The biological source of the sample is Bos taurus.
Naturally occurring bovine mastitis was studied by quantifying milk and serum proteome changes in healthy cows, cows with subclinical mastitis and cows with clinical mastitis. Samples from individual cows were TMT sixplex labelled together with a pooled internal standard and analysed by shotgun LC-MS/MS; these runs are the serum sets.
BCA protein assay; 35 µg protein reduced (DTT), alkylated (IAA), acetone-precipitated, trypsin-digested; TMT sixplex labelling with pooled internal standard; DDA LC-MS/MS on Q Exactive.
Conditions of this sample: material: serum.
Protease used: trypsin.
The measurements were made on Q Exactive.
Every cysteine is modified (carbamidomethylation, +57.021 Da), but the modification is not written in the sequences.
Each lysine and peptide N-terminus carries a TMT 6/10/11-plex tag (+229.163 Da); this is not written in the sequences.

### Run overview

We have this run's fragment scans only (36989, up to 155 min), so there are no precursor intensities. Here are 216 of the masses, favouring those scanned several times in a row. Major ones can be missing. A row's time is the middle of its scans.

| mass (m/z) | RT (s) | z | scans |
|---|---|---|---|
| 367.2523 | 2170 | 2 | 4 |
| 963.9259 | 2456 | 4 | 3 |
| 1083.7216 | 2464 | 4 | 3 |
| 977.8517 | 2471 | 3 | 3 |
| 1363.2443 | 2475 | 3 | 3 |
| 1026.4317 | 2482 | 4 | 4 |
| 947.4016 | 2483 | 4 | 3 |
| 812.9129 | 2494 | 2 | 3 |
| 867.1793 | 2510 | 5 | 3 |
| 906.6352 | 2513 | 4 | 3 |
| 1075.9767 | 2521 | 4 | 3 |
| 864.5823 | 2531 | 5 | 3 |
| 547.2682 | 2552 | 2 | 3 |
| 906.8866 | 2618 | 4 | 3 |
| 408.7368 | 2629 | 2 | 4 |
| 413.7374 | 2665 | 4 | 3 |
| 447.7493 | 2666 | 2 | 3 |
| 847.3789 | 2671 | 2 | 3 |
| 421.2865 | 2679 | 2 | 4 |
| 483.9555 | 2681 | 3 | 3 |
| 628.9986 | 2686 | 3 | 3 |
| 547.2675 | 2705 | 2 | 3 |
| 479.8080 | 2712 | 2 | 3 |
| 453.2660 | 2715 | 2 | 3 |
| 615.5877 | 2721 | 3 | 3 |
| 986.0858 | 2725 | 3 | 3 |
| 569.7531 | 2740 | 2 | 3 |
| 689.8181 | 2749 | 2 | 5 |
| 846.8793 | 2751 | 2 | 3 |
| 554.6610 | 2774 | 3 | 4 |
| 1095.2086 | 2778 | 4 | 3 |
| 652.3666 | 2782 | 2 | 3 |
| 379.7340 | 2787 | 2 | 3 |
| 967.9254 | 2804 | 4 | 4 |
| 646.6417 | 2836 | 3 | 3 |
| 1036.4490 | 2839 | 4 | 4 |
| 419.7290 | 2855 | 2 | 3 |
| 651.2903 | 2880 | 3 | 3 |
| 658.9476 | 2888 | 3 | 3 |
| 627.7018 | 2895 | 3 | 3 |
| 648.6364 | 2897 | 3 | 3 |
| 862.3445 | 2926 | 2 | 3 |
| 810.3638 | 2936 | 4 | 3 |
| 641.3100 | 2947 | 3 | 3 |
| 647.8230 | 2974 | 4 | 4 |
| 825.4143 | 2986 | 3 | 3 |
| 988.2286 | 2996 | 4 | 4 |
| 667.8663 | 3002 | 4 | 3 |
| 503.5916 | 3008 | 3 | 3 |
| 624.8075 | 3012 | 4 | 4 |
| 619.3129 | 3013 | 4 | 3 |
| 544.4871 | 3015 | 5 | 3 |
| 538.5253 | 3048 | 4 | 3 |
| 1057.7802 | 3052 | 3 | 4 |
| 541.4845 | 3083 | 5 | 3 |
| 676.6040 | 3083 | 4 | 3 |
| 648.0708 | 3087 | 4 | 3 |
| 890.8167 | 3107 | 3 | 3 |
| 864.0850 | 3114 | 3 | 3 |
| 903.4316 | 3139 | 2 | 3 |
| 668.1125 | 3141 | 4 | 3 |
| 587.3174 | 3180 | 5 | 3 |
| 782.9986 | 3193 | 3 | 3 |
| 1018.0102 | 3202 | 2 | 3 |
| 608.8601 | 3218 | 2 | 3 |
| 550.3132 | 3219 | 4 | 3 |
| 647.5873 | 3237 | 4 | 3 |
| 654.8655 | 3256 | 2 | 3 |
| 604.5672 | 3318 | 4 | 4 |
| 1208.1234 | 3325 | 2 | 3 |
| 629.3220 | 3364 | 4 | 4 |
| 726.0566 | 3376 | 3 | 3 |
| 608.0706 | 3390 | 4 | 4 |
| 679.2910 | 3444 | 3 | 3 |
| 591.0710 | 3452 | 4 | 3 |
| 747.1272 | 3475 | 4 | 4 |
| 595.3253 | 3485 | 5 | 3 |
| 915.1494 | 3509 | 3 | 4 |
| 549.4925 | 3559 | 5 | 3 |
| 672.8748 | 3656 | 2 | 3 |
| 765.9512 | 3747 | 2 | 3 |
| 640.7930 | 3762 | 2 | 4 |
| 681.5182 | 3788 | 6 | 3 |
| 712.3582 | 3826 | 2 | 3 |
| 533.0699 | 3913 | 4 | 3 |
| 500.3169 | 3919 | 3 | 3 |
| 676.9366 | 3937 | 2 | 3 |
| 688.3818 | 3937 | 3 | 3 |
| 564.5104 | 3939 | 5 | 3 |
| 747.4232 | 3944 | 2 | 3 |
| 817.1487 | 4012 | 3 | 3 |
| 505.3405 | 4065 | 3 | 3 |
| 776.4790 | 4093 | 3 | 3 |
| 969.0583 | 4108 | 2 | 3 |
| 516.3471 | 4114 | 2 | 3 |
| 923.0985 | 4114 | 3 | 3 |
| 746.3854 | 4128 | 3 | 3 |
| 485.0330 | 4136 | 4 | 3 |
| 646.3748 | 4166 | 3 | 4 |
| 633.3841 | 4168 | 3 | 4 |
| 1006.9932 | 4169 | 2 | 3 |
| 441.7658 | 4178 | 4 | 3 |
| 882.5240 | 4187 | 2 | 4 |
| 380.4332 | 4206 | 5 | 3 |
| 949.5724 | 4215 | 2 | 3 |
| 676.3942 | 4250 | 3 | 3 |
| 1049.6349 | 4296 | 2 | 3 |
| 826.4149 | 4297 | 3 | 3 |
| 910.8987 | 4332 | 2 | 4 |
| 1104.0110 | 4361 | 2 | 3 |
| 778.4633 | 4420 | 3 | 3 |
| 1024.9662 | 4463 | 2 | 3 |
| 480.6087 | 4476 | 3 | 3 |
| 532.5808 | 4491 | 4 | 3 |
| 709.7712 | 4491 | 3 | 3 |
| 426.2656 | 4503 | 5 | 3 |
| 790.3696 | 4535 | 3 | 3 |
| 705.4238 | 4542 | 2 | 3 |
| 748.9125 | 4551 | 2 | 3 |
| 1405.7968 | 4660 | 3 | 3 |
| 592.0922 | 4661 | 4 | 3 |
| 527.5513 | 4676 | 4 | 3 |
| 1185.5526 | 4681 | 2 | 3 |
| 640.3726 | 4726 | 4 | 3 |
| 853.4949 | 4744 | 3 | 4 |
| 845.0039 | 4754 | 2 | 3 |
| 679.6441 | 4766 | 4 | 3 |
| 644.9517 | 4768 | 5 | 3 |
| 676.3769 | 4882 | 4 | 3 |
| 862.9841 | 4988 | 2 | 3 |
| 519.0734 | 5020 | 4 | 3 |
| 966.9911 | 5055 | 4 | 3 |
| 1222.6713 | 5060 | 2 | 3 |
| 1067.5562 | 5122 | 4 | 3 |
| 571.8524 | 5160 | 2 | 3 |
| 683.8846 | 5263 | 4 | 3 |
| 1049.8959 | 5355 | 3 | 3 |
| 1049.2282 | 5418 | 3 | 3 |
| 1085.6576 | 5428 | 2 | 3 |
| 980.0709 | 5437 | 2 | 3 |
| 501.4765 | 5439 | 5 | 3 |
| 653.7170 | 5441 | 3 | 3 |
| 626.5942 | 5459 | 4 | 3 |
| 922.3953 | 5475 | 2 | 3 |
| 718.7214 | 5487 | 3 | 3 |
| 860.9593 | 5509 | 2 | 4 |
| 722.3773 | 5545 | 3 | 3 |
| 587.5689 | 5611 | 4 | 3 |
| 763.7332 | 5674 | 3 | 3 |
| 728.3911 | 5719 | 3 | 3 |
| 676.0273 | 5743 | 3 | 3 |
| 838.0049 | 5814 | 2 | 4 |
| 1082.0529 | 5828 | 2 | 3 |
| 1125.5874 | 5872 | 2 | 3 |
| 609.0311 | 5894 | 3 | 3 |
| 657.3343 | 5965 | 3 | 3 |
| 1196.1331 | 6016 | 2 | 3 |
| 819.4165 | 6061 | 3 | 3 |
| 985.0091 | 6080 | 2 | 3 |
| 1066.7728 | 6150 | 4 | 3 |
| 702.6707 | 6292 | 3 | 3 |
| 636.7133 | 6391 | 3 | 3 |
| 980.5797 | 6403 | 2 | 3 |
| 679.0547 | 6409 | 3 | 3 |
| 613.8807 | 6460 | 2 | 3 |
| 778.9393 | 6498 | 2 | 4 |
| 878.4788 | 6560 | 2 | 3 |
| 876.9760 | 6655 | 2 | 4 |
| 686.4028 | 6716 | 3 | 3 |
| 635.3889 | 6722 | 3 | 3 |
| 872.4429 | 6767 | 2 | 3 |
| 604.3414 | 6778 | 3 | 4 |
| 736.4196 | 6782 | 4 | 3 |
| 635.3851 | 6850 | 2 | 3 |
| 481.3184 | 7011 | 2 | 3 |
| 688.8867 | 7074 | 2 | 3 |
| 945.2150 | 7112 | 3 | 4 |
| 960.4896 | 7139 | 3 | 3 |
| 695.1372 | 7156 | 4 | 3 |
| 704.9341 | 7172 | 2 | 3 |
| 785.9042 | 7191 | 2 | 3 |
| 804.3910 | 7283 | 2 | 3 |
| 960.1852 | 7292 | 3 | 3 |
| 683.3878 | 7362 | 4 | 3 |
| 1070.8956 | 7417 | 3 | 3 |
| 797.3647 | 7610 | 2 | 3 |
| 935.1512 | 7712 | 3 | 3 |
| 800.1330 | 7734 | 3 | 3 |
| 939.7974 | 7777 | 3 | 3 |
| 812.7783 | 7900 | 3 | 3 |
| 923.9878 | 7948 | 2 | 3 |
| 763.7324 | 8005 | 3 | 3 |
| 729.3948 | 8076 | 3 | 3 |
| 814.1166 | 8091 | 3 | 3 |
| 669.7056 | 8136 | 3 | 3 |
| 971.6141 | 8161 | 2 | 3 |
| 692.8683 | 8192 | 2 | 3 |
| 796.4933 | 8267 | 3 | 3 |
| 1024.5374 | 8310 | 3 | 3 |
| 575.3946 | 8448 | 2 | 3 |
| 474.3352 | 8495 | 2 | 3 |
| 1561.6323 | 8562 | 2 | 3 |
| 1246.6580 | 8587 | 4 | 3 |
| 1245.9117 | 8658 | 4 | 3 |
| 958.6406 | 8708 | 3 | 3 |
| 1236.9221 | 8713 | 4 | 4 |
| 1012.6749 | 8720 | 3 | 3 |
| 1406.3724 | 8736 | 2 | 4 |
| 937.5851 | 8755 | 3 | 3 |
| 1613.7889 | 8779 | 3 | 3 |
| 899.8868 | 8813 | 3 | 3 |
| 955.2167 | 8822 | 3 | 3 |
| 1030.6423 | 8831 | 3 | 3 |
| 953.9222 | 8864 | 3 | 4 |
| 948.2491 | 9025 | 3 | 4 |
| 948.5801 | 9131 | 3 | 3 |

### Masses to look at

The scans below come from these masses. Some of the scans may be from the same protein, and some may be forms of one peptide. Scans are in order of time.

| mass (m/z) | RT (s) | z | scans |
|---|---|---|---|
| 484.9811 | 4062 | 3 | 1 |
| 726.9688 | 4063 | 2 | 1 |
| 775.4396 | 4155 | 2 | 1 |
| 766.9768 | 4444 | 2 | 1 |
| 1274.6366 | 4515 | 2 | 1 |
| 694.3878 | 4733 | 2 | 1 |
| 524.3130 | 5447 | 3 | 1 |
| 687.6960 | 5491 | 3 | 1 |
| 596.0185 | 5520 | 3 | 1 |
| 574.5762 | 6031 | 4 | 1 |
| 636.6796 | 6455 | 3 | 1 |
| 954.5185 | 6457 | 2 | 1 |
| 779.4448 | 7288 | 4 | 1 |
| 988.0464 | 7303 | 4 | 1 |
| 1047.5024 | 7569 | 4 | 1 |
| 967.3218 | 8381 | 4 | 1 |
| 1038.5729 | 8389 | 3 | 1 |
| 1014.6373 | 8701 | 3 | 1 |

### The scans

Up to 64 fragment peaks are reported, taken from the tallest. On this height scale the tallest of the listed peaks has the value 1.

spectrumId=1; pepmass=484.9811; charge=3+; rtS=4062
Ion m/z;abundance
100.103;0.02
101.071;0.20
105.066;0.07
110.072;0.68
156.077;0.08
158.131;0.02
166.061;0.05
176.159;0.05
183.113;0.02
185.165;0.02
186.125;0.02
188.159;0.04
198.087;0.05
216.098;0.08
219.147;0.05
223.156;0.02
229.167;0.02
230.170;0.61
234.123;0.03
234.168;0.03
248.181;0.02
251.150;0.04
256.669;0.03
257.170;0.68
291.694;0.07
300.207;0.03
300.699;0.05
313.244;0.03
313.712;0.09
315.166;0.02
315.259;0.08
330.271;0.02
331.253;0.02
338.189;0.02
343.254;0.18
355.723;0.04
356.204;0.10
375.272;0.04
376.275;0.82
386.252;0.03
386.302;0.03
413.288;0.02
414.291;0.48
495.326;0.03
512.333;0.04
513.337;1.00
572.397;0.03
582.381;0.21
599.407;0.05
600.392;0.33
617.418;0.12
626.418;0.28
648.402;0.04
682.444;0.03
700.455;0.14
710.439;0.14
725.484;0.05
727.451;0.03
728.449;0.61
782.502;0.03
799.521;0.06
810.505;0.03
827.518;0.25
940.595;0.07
Ion assignments: 101.07 (immonium Q), 110.07 (immonium H), 198.09 (SQ-H2O internal), 216.10 (SQ internal), 223.16 (IH-CO internal), 230.17 (cleaved tag), 251.15 (IH internal), 257.17 (y2++), 313.71 (y3++), 315.17 (VSQ internal), 315.26 (a1), 343.25 (b1), 376.28 (y1), 414.29 (b2), 495.33 (y2-H2O), 513.34 (y2), 572.40 (a4), 582.38 (b4-H2O), 600.39 (b4), 626.42 (y3), 700.46 (a5), 710.44 (b5-H2O), 725.48 (y4), 728.45 (b5), 799.52 (a6), 827.52 (b6), 940.60 (b7)
Assignment: LAVSQVIHK
Confidence: confident
Protein: Endopin 2C (Q32T06)

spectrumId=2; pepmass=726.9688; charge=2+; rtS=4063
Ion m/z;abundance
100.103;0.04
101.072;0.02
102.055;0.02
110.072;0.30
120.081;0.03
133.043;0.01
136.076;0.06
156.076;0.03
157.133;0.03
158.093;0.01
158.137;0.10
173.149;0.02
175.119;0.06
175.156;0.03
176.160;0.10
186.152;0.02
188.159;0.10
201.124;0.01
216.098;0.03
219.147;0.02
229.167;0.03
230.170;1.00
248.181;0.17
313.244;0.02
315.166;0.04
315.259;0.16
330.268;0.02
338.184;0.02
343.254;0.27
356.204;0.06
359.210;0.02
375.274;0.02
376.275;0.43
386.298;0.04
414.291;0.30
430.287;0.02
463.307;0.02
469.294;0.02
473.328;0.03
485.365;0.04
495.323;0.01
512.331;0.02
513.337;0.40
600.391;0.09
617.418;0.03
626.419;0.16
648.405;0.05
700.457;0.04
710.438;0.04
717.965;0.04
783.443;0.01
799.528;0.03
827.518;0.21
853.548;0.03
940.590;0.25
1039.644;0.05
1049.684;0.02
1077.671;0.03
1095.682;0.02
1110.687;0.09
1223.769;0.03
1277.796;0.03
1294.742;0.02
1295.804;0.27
The same neutral mass as scan 1, at another charge and at about the same time. Recurring here: that scan's b1, b2, b4, b6, y1, y2 and y3.
Ion assignments: 101.07 (immonium Q), 110.07 (immonium H), 216.10 (SQ internal), 230.17 (cleaved tag), 315.17 (VSQ internal), 315.26 (a1), 343.25 (b1), 376.28 (y1), 386.30 (a2), 414.29 (b2), 485.37 (a3), 495.32 (y2-H2O), 513.34 (y2), 600.39 (b4), 626.42 (y3), 710.44 (b5-H2O), 717.97 (precursor-H2O++), 799.53 (a6), 827.52 (b6), 853.55 (y5), 1039.64 (y7), 1110.69 (y8)
Assignment: LAVSQVIHK
Confidence: confident
Protein: Endopin 2C (Q32T06)

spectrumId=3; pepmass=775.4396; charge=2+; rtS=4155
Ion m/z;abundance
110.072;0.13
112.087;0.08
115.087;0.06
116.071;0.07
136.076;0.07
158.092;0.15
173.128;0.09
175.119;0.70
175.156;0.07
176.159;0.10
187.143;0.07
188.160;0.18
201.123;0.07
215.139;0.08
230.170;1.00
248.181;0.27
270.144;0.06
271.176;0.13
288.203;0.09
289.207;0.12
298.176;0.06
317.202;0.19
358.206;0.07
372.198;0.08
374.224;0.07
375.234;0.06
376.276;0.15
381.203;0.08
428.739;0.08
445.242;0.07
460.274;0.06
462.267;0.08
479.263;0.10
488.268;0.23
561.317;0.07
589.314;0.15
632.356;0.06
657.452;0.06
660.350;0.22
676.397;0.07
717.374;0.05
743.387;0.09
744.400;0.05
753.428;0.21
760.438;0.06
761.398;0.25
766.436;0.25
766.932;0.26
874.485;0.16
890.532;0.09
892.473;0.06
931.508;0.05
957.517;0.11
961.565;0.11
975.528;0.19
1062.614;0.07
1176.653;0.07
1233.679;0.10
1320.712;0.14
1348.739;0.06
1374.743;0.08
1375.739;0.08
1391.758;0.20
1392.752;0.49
Ion assignments: 112.09 (immonium R-NH3), 158.09 (y1-NH3), 173.13 (IS-CO internal), 175.12 (y1), 187.14 (TL-CO internal), 201.12 (IS internal), 215.14 (TL internal), 230.17 (cleaved tag), 271.18 (y2-NH3), 288.20 (y2), 289.21 (a1), 317.20 (b1), 358.21 (y3-NH3), 374.22 (b2), 375.23 (y3), 445.24 (y4-NH3), 460.27 (a3), 462.27 (y4), 488.27 (b3), 561.32 (a4), 589.31 (b4), 632.36 (a5), 660.35 (b5), 676.40 (y6), 743.39 (b6-H2O), 761.40 (b6), 766.44 (precursor-H2O++), 766.93 (precursor-NH3++), 874.49 (b7), 890.53 (y8), 957.52 (b8-H2O), 961.57 (y9), 975.53 (b8), 1062.61 (y10), 1176.65 (y11), 1233.68 (y12)
Assignment: SGNTATLTISSLR
Confidence: confident
Protein: Ig lamda chain variable region (A0A6B9SDT6)

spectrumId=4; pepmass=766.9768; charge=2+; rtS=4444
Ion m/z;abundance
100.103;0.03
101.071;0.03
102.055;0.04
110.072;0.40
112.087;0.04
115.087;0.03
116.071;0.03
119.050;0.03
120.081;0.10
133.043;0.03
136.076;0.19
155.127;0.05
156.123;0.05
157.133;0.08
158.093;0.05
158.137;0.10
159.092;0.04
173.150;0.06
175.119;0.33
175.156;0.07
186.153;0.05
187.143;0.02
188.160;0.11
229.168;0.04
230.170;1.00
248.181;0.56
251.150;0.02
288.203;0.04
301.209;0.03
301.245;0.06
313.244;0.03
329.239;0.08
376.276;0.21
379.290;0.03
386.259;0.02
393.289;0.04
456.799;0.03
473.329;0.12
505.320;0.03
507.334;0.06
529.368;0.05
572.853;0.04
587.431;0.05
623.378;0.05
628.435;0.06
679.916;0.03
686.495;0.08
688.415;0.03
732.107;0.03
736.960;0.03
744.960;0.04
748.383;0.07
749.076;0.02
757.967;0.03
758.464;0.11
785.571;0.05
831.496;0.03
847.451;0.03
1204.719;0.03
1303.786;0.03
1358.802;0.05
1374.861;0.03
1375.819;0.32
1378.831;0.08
Ion assignments: 112.09 (immonium R-NH3), 158.09 (y1-NH3), 175.12 (y1), 230.17 (cleaved tag), 288.20 (y2), 301.25 (a1), 329.24 (b1), 507.33 (b5++), 572.85 (b6++), 623.38 (b7++), 679.92 (b8++), 686.50 (b2), 748.38 (y6), 757.97 (precursor-H2O++), 758.46 (precursor-NH3++), 785.57 (b3), 847.45 (y7), 1204.72 (y8)
Assignment: VKVPMMTLR
Confidence: confident
Protein: Endopin 2C (Q32T06)

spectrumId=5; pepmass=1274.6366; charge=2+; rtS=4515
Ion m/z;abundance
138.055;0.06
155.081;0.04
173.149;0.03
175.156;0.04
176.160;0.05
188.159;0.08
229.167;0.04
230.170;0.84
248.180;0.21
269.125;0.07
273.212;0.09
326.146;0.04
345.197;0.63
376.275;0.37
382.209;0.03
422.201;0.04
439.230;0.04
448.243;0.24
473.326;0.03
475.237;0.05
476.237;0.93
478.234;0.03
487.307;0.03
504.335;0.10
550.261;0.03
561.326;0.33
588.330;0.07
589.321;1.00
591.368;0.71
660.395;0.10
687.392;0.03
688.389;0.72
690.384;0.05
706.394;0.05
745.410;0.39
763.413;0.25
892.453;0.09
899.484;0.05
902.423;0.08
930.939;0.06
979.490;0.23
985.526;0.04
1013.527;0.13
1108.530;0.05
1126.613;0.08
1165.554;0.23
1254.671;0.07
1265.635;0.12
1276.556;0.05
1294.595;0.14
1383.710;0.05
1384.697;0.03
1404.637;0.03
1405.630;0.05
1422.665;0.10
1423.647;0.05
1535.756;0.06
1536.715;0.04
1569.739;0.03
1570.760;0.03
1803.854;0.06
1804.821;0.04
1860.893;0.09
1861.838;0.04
Ion assignments: 155.08 (GP internal), 230.17 (cleaved tag), 269.13 (PGN internal), 326.15 (GPGN internal), 345.20 (b1), 376.28 (y1), 382.21 (PGNL internal), 448.24 (a2), 476.24 (b2), 487.31 (y2-NH3), 504.34 (y2), 561.33 (a3), 589.32 (b3), 591.37 (y3), 660.40 (a4), 688.39 (b4), 706.39 (y4), 745.41 (b5), 763.41 (y5), 892.45 (y6), 899.48 (b7), 902.42 (y15++), 930.94 (y16++), 979.49 (y7), 985.53 (a8), 1013.53 (b8), 1108.53 (y8), 1126.61 (b9), 1165.55 (y9), 1254.67 (b10), 1265.64 (precursor-H2O++), 1294.60 (y10), 1383.71 (b11), 1404.64 (y11-H2O), 1405.63 (y11-NH3), 1422.67 (y11), 1803.85 (y15)
Assignment: DMIVGPGNLQEGESEGDSQK
Confidence: confident
Protein: Factor XIIa inhibitor (P50448)

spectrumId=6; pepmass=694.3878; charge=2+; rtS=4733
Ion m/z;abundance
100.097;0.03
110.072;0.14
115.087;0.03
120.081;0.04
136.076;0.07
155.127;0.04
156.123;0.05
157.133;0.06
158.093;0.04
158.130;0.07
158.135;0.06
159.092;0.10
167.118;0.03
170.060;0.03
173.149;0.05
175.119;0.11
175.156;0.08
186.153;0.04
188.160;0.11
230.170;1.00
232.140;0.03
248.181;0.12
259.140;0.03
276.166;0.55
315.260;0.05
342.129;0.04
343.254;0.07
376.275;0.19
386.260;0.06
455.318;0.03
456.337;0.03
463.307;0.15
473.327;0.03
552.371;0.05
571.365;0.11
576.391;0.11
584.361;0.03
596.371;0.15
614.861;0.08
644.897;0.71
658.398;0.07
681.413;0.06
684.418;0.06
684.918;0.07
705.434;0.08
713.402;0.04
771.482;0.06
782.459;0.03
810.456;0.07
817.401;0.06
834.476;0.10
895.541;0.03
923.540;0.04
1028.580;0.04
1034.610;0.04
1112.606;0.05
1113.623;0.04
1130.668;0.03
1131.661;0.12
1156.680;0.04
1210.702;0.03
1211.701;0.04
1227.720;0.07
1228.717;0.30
Ion assignments: 158.09 (y1-NH3), 175.12 (y1), 230.17 (cleaved tag), 259.14 (y2-NH3), 276.17 (y2), 315.26 (a1), 343.25 (b1), 456.34 (b2), 571.37 (b3), 658.40 (b4), 771.48 (b5), 817.40 (y7), 1112.61 (b8)
Assignment: LLDSLPEDTR
Confidence: confident
Protein: Factor XIIa inhibitor (P50448)

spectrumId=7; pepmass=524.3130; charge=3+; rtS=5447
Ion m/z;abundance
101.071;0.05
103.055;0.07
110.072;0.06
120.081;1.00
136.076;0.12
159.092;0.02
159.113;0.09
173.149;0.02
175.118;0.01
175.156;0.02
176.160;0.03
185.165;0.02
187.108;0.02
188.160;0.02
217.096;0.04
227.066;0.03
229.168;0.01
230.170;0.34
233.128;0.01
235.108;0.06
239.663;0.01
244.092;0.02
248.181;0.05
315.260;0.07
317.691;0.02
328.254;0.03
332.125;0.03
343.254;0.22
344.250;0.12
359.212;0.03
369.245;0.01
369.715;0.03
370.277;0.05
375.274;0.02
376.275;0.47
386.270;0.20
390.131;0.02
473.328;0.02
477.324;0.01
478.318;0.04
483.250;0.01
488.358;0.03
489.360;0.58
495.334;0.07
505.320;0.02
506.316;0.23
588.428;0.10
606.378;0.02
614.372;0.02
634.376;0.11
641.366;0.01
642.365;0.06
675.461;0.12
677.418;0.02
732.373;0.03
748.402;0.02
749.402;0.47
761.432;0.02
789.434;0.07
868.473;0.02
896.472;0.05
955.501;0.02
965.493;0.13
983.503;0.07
Ion assignments: 101.07 (immonium Q), 120.08 (immonium F), 136.08 (immonium Y), 159.11 (SV-CO internal), 187.11 (SV internal), 217.10 (FS-H2O internal), 230.17 (cleaved tag), 235.11 (FS internal), 244.09 (QD internal), 315.26 (a1), 343.25 (b1), 376.28 (y1), 478.32 (a2), 489.36 (y2), 506.32 (b2), 588.43 (y3), 606.38 (a3), 634.38 (b3), 675.46 (y4), 732.37 (b4-NH3), 749.40 (b4), 868.47 (a5), 896.47 (b5), 965.49 (b6-H2O), 983.50 (b6)
Assignment: LYQDFSVLK
Confidence: confident
Protein: Factor XIIa inhibitor (P50448)

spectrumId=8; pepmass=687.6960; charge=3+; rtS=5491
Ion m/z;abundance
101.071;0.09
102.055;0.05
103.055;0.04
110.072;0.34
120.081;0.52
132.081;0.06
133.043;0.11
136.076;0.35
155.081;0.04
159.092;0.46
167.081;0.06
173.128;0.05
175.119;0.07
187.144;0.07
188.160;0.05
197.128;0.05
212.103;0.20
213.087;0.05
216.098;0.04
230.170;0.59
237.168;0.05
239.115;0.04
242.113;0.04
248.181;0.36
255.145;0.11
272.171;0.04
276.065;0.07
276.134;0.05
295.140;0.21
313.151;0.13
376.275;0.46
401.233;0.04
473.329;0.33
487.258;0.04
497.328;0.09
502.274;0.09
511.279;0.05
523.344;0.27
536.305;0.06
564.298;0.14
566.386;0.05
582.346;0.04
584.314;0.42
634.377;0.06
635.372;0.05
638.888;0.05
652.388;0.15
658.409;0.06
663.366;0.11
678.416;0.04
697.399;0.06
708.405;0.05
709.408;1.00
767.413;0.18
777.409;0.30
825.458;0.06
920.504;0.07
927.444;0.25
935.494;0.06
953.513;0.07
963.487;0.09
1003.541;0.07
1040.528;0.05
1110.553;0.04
Ion assignments: 101.07 (immonium Q), 120.08 (immonium F), 159.09 (immonium W), 175.12 (y1), 216.10 (GSA internal), 230.17 (cleaved tag), 242.11 (PGS internal), 255.15 (y2-NH3), 272.17 (y2), 313.15 (PGSA internal), 401.23 (b2), 487.26 (y5), 584.31 (y6), 697.40 (y7), 825.46 (y8), 935.49 (y9-H2O), 953.51 (y9)
Assignment: GNWVSWFQQIPGSAPR via the M+2 peak
Confidence: fairly confident
Protein: Ig lamda chain variable region (A0A6B9SDT6)

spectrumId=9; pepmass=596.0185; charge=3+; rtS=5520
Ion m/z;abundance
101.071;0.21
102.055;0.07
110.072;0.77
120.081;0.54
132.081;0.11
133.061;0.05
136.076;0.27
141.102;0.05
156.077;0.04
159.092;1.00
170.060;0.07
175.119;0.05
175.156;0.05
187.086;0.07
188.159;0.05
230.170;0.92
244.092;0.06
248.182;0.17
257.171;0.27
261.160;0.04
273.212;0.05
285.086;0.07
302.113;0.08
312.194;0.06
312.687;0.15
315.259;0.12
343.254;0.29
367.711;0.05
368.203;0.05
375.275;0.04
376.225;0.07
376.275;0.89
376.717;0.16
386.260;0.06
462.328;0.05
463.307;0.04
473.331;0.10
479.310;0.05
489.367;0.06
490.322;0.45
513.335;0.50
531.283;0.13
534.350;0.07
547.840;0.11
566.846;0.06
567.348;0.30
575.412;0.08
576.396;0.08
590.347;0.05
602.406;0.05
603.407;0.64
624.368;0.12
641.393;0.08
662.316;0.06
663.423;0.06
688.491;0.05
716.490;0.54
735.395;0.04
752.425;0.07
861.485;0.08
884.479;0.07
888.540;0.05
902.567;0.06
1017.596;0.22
Ion assignments: 101.07 (immonium Q), 110.07 (immonium H), 120.08 (immonium F), 159.09 (immonium W), 230.17 (cleaved tag), 244.09 (DQ internal), 257.17 (y2++), 261.16 (FL internal), 302.11 (WD internal), 312.69 (y3-NH3++), 315.26 (a1), 343.25 (b1), 376.28 (y1), 376.72 (y4-NH3++), 462.33 (a2), 490.32 (b2), 513.34 (y2), 575.41 (a3), 590.35 (precursor-NH3+++), 603.41 (b3), 624.37 (y3-NH3), 641.39 (y3), 688.49 (a4), 716.49 (b4), 752.43 (y4-NH3), 884.48 (y5), 902.57 (b5), 1017.60 (b6)
Assignment: LFLLWDQQHK
Confidence: confident
Protein: Factor XIIa inhibitor (P50448)

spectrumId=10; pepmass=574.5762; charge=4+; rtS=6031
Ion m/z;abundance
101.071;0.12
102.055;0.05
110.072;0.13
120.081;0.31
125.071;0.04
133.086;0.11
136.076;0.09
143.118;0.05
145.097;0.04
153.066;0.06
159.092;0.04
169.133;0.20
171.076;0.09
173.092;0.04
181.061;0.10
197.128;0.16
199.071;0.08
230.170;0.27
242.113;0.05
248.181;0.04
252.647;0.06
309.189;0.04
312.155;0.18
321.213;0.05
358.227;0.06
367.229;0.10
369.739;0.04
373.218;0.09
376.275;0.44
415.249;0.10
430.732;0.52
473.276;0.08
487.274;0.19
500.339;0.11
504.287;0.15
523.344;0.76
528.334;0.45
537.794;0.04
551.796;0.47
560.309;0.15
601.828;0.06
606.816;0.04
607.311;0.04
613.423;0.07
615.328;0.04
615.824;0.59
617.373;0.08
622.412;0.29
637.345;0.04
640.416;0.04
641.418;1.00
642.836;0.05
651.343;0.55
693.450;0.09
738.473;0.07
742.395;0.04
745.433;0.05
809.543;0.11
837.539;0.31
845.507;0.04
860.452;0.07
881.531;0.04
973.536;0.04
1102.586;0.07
Ion assignments: 101.07 (immonium Q), 102.06 (immonium E), 110.07 (immonium H), 120.08 (immonium F), 145.10 (TA-CO internal), 173.09 (TA internal), 230.17 (cleaved tag), 252.65 (b2++), 309.19 (b3++), 367.23 (b1), 373.22 (b4++), 376.28 (y1), 430.73 (b5++), 487.27 (b6++), 504.29 (b2), 523.34 (y2), 551.80 (b7++), 606.82 (b8-H2O++), 607.31 (b8-NH3++), 615.82 (b8++), 617.37 (b3), 622.41 (y3), 642.84 (b9-NH3++), 651.34 (b9++), 693.45 (y4), 742.40 (b11-H2O++), 745.43 (b4), 860.45 (b5), 881.53 (y6), 973.54 (b6), 1102.59 (b7)
Assignment: HHLQDLEQALSTAVFK
Confidence: confident
Protein: Factor XIIa inhibitor (P50448)

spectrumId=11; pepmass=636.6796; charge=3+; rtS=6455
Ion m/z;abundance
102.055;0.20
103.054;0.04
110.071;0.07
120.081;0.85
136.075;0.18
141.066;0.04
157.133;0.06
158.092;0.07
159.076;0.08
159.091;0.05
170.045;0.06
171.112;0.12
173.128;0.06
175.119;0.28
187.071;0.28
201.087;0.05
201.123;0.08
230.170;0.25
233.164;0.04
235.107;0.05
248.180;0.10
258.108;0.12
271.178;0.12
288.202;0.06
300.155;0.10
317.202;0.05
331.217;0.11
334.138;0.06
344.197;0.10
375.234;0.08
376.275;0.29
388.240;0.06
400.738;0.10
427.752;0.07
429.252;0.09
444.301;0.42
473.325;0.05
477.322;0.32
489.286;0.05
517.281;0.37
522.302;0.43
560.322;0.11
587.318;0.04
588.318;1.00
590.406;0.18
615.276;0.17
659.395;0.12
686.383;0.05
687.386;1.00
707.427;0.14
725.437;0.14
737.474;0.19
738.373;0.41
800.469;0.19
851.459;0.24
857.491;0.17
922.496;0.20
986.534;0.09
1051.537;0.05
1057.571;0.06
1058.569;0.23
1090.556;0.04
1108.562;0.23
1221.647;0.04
Ion assignments: 102.06 (immonium E), 120.08 (immonium F), 158.09 (y1-NH3), 159.08 (GE-CO internal), 171.11 (AV internal), 173.13 (SL-CO internal), 175.12 (y1), 187.07 (GE internal), 201.09 (AE internal), 201.12 (SL internal), 230.17 (cleaved tag), 235.11 (FS internal), 258.11 (GEA internal), 271.18 (y2-NH3), 288.20 (y2), 300.16 (EAV internal), 317.20 (b1), 375.23 (y3), 388.24 (b2), 489.29 (a3), 517.28 (b3), 522.30 (y4), 560.32 (a4), 588.32 (b4), 659.40 (a5), 687.39 (b5), 738.37 (y6), 800.47 (b6), 851.46 (y7), 857.49 (b7), 922.50 (y8), 986.53 (b8), 1051.54 (y9), 1057.57 (b9), 1090.56 (y10-H2O), 1108.56 (y10), 1221.65 (y11)
Assignment: SAEAVLGEALTDFSLR
Confidence: confident
Protein: Factor XIIa inhibitor (P50448)

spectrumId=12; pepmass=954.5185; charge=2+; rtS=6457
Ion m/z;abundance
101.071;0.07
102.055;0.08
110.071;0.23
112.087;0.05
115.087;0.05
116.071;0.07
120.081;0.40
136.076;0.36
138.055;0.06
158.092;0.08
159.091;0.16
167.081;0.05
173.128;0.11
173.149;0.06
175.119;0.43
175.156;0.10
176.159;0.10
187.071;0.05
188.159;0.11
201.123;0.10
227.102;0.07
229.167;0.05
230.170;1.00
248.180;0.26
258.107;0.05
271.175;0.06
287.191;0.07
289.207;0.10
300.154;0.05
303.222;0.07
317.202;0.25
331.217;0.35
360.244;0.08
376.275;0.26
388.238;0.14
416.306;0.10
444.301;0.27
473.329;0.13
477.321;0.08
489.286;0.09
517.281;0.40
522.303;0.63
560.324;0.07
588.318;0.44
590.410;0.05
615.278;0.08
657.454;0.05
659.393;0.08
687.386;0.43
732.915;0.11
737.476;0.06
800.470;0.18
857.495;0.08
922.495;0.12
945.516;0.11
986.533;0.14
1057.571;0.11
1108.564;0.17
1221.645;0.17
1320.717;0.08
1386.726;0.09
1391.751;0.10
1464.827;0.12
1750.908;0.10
The same neutral mass as scan 11, at another charge and at about the same time. The peaks in common include that scan's b7, b8, b9, y1, y4, y8, y10 and y11.
Ion assignments: 102.06 (immonium E), 112.09 (immonium R-NH3), 120.08 (immonium F), 158.09 (y1-NH3), 173.13 (SL-CO internal), 175.12 (y1), 187.07 (GE internal), 201.12 (SL internal), 230.17 (cleaved tag), 258.11 (GEA internal), 271.18 (y2-NH3), 289.21 (a1), 300.15 (EAV internal), 317.20 (b1), 360.24 (a2), 388.24 (b2), 489.29 (a3), 517.28 (b3), 522.30 (y4), 560.32 (a4), 588.32 (b4), 659.39 (a5), 687.39 (b5), 800.47 (b6), 857.50 (b7), 922.50 (y8), 945.52 (precursor-H2O++), 986.53 (b8), 1057.57 (b9), 1108.56 (y10), 1221.65 (y11), 1320.72 (y12), 1386.73 (b12), 1391.75 (y13)
Assignment: SAEAVLGEALTDFSLR
Confidence: confident
Protein: Factor XIIa inhibitor (P50448)

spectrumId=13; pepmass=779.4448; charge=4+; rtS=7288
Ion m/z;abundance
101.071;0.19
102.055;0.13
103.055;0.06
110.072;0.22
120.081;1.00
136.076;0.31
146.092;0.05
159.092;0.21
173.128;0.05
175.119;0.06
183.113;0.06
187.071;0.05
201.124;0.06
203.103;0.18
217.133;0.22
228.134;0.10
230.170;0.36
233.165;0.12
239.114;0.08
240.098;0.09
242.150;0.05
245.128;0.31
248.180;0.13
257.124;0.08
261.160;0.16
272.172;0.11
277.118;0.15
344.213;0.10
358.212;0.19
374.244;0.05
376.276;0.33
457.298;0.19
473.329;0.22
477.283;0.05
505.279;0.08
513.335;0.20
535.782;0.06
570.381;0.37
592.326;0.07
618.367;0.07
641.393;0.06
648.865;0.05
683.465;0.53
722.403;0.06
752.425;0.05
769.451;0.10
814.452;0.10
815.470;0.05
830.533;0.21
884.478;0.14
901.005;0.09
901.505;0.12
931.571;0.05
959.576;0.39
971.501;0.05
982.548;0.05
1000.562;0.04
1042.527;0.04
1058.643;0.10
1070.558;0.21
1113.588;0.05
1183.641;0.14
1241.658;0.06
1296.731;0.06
Relative to scan 9, this peptide measures about 1328.72 Da heavier. Shared peaks include scan 9's y1, y2, y3 and y5.
Ion assignments: 101.07 (immonium Q), 102.06 (immonium E), 110.07 (immonium H), 120.08 (immonium F), 159.09 (immonium W), 217.13 (PF-CO internal), 228.13 (VQ internal), 230.17 (cleaved tag), 233.17 (LF-CO internal), 245.13 (PF internal), 257.12 (QQ internal), 261.16 (LF internal), 277.12 (FE internal), 344.21 (b1), 358.21 (PFL internal), 374.24 (LLF internal), 376.28 (y1), 457.30 (b2), 505.28 (PFLF internal), 513.34 (y2), 535.78 (y6++), 570.38 (b3), 592.33 (y7++), 618.37 (PFLFL internal), 641.39 (y3), 648.87 (y8++), 683.47 (b4), 722.40 (y9++), 752.43 (y4-NH3), 769.45 (y4), 830.53 (b5), 884.48 (y5), 901.01 (y12++), 901.51 (y12++ isotope), 959.58 (b6), 1058.64 (b7), 1070.56 (y6), 1183.64 (y7), 1296.73 (y8)
Assignment: NLLLFEVQQPFLFLLWDQQHK
Confidence: confident
Protein: Factor XIIa inhibitor (P50448)

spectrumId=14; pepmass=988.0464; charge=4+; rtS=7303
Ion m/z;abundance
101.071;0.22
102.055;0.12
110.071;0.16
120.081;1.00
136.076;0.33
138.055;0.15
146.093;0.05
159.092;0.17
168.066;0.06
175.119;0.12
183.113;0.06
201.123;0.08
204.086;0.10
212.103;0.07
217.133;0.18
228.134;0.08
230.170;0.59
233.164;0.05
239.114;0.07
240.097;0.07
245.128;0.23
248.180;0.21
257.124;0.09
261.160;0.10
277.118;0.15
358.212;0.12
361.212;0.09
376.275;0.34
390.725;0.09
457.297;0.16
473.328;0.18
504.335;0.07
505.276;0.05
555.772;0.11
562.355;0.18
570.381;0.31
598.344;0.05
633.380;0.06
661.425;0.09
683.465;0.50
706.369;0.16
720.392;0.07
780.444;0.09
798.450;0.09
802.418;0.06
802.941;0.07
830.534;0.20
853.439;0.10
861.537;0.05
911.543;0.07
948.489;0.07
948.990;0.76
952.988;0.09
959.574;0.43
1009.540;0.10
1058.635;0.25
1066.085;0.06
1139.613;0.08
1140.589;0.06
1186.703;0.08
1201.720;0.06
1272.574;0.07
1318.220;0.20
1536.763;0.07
Against scan 13, this peptide measures about 834.41 Da heavier. The peaks in common include that scan's b2, b3, b4, b5, b6 and b7. Shifted by that mass, divided by the ion's charge: that scan's y6++ to 952.99 (y13++ here), y7++ to 1009.54 (y14++ here), y8++ to 1066.09 (y15++ here), y9++ to 1139.61 (y16++ here), y12++ to 1318.22 (y19++ here).
Ion assignments: 101.07 (immonium Q), 102.06 (immonium E), 110.07 (immonium H), 120.08 (immonium F), 159.09 (immonium W), 175.12 (y1), 217.13 (PF-CO internal), 228.13 (VQ internal), 230.17 (cleaved tag), 233.16 (LF-CO internal), 245.13 (PF internal), 257.12 (QQ internal), 261.16 (LF internal), 277.12 (FE internal), 358.21 (PFL internal), 457.30 (b2), 570.38 (b3), 683.47 (b4), 706.37 (y6), 830.53 (b5), 853.44 (y7), 952.99 (y13++), 959.57 (b6), 1009.54 (y14++), 1058.64 (b7), 1066.09 (y15++), 1139.61 (y16++), 1186.70 (b8), 1318.22 (y19++)
Assignment: NLLLFEVQQPFLFLLWDQQHKFPVFMGR
Confidence: confident
Protein: Factor XIIa inhibitor (P50448)

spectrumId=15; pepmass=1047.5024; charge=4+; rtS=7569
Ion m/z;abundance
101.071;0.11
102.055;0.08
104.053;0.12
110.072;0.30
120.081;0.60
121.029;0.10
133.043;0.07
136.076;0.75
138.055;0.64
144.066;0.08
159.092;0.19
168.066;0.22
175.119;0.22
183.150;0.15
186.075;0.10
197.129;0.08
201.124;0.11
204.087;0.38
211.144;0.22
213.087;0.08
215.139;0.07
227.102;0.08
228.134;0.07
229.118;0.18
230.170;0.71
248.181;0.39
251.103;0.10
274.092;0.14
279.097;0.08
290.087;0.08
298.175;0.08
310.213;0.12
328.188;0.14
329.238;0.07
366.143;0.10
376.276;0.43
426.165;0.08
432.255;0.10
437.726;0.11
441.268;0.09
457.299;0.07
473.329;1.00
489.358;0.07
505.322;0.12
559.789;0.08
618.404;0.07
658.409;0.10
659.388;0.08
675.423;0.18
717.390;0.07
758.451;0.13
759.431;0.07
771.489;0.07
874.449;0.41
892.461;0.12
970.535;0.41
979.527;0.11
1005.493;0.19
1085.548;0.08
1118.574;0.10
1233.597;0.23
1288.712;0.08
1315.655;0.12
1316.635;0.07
Ion assignments: 101.07 (immonium Q), 102.06 (immonium E), 104.05 (immonium M), 120.08 (immonium F), 133.04 (immonium C(cam)), 136.08 (immonium Y), 175.12 (y1), 230.17 (cleaved tag), 329.24 (b1), 426.17 (DYF internal), 432.26 (y4), 457.30 (b2), 659.39 (y6), 758.45 (y7), 759.43 (b5), 874.45 (b6), 970.54 (y9), 1085.55 (y10), 1315.66 (y12)
Assignment: VQSSQDM(ox)LDYFDFIYDVNLCGLTEDPDVQVSGIR via the M+3 peak
Confidence: leaning
Other possibilities: VQSSQDMLDYFDFIYDVNLCGLTEDP(ox)DVQVSGIR via the M+3 peak, doubtful
Protein: Factor XIIa inhibitor (P50448)

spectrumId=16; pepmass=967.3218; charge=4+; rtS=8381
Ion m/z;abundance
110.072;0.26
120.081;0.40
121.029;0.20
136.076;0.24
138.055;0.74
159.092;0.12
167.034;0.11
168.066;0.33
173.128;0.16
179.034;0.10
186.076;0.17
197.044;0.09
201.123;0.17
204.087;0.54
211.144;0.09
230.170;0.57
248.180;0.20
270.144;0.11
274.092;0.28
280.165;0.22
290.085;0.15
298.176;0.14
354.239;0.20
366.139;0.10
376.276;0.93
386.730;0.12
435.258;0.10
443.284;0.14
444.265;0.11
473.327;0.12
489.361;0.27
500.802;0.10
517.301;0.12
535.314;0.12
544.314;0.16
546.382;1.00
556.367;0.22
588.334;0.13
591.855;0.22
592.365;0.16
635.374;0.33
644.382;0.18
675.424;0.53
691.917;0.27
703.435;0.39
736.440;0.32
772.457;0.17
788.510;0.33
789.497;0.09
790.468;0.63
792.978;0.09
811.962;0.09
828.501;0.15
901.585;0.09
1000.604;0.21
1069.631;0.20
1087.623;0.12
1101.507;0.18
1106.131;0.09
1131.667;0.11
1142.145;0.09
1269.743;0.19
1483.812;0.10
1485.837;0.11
Ion assignments: 110.07 (immonium H), 120.08 (immonium F), 173.13 (LS-CO internal), 201.12 (LS internal), 211.14 (PL internal), 230.17 (cleaved tag), 280.17 (SPL-H2O internal), 298.18 (SPL internal), 376.28 (y1), 443.28 (b2), 489.36 (y2), 546.38 (y3), 556.37 (b3), 675.42 (y4), 703.44 (b4), 772.46 (b5-H2O), 788.51 (y5), 790.47 (b5), 811.96 (y13++), 901.59 (y6), 1000.60 (b7), 1069.63 (b8-H2O), 1087.62 (b8), 1106.13 (y19++), 1269.74 (b10-H2O)
Assignment: NVIFSPLSISIALAFLSLGAHGPTVTEILEGLK
Confidence: fairly confident
Protein: Endopin 2C (Q32T06)

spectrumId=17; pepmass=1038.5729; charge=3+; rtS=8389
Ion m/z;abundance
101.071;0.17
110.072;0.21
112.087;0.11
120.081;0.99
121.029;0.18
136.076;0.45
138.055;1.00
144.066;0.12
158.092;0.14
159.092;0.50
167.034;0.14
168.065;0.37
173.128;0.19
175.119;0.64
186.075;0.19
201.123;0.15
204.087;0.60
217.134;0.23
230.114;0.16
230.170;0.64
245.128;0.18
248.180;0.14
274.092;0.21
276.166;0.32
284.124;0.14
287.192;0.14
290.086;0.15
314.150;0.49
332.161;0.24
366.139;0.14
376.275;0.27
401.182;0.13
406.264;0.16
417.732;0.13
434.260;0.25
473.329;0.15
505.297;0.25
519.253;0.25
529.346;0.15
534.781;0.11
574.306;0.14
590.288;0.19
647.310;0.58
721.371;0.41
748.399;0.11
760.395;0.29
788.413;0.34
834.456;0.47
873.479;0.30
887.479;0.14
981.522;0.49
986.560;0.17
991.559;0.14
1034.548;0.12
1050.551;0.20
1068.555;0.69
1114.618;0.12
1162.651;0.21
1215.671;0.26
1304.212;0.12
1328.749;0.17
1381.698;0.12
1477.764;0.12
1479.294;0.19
Ion assignments: 101.07 (immonium Q), 112.09 (immonium R-NH3), 120.08 (immonium F), 158.09 (y1-NH3), 173.13 (SI-CO internal), 175.12 (y1), 201.12 (SI internal), 217.13 (PF-CO internal), 230.11 (TQ internal), 230.17 (cleaved tag), 245.13 (PF internal), 276.17 (y2), 314.15 (FSP-H2O internal), 332.16 (FSP internal), 519.25 (y5), 574.31 (b3), 590.29 (y6), 647.31 (y7), 721.37 (b4), 760.40 (y8), 834.46 (b5), 873.48 (y9), 981.52 (b6), 986.56 (y10), 1050.55 (b7-H2O), 1068.56 (b7), 1114.62 (y11), 1215.67 (y12), 1328.75 (y13), 1381.70 (b10-H2O)
Assignment: ETNFIFSPFSIASLLTQILLGAGGETR via the M+2 peak
Confidence: confident
Protein: Factor XIIa inhibitor (P50448)

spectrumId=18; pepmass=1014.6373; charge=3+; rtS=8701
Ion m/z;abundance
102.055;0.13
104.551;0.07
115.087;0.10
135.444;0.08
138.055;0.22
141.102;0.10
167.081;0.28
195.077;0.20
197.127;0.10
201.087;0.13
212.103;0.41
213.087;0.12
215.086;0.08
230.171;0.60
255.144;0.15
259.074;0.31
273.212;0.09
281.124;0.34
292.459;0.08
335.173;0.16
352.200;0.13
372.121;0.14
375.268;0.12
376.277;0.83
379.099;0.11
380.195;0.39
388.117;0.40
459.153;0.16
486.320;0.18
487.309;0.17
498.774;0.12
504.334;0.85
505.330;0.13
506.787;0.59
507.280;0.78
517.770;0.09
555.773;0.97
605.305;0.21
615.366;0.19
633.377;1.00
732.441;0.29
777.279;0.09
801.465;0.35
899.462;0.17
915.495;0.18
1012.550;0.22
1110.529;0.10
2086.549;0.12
Ion assignments: no assignments
Assignment: no reliable match

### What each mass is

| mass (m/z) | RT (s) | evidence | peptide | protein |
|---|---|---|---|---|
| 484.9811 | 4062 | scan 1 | LAVSQVIHK | Endopin 2C (Q32T06) |
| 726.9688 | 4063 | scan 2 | LAVSQVIHK | Endopin 2C (Q32T06) |
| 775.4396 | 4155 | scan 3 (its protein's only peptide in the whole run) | SGNTATLTISSLR | Ig lamda chain variable region (A0A6B9SDT6) (rests on one peptide) |
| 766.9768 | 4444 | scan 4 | VKVPMMTLR | Endopin 2C (Q32T06) |
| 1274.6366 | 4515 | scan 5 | DMIVGPGNLQEGESEGDSQK | Factor XIIa inhibitor (P50448) |
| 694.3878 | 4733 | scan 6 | LLDSLPEDTR | Factor XIIa inhibitor (P50448) |
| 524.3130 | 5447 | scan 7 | LYQDFSVLK | Factor XIIa inhibitor (P50448) |
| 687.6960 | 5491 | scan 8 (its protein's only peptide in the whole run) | GNWVSWFQQIPGSAPR via the M+2 peak | Ig lamda chain variable region (A0A6B9SDT6) (rests on one peptide) |
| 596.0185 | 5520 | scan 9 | LFLLWDQQHK | Factor XIIa inhibitor (P50448) |
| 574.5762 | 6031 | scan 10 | HHLQDLEQALSTAVFK | Factor XIIa inhibitor (P50448) |
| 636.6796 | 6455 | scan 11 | SAEAVLGEALTDFSLR | Factor XIIa inhibitor (P50448) |
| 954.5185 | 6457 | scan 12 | SAEAVLGEALTDFSLR | Factor XIIa inhibitor (P50448) |
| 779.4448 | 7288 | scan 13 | NLLLFEVQQPFLFLLWDQQHK | Factor XIIa inhibitor (P50448) |
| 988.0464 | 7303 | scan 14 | NLLLFEVQQPFLFLLWDQQHKFPVFMGR | Factor XIIa inhibitor (P50448) |
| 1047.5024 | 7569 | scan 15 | VQSSQDM(ox)LDYFDFIYDVNLCGLTEDPDVQVSGIR via the M+3 peak (site uncertain) | Factor XIIa inhibitor (P50448) |
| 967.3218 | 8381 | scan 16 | NVIFSPLSISIALAFLSLGAHGPTVTEILEGLK | Endopin 2C (Q32T06) |
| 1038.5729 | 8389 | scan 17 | ETNFIFSPFSIASLLTQILLGAGGETR via the M+2 peak | Factor XIIa inhibitor (P50448) |
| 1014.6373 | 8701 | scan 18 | unknown | - |

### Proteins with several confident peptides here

- Scans 1, 2, 4 and 16: 3 peptides of Endopin 2C (Q32T06). These scans cover residues 66-98, 233-241 and 345-353 of its 414 residues.
- Scans 3 and 8: 2 peptides of Ig lamda chain variable region (A0A6B9SDT6). These scans cover residues 34-49 and 71-83 of its 114 residues.
- Scans 5, 6, 7, 9, 10, 11, 12, 13, 14, 15 and 17: 10 peptides of Factor XIIa inhibitor (P50448). These scans cover residues 24-43, 111-135, 138-164, 251-260, 339-354, 377-410 and 435-462 of its 468 residues.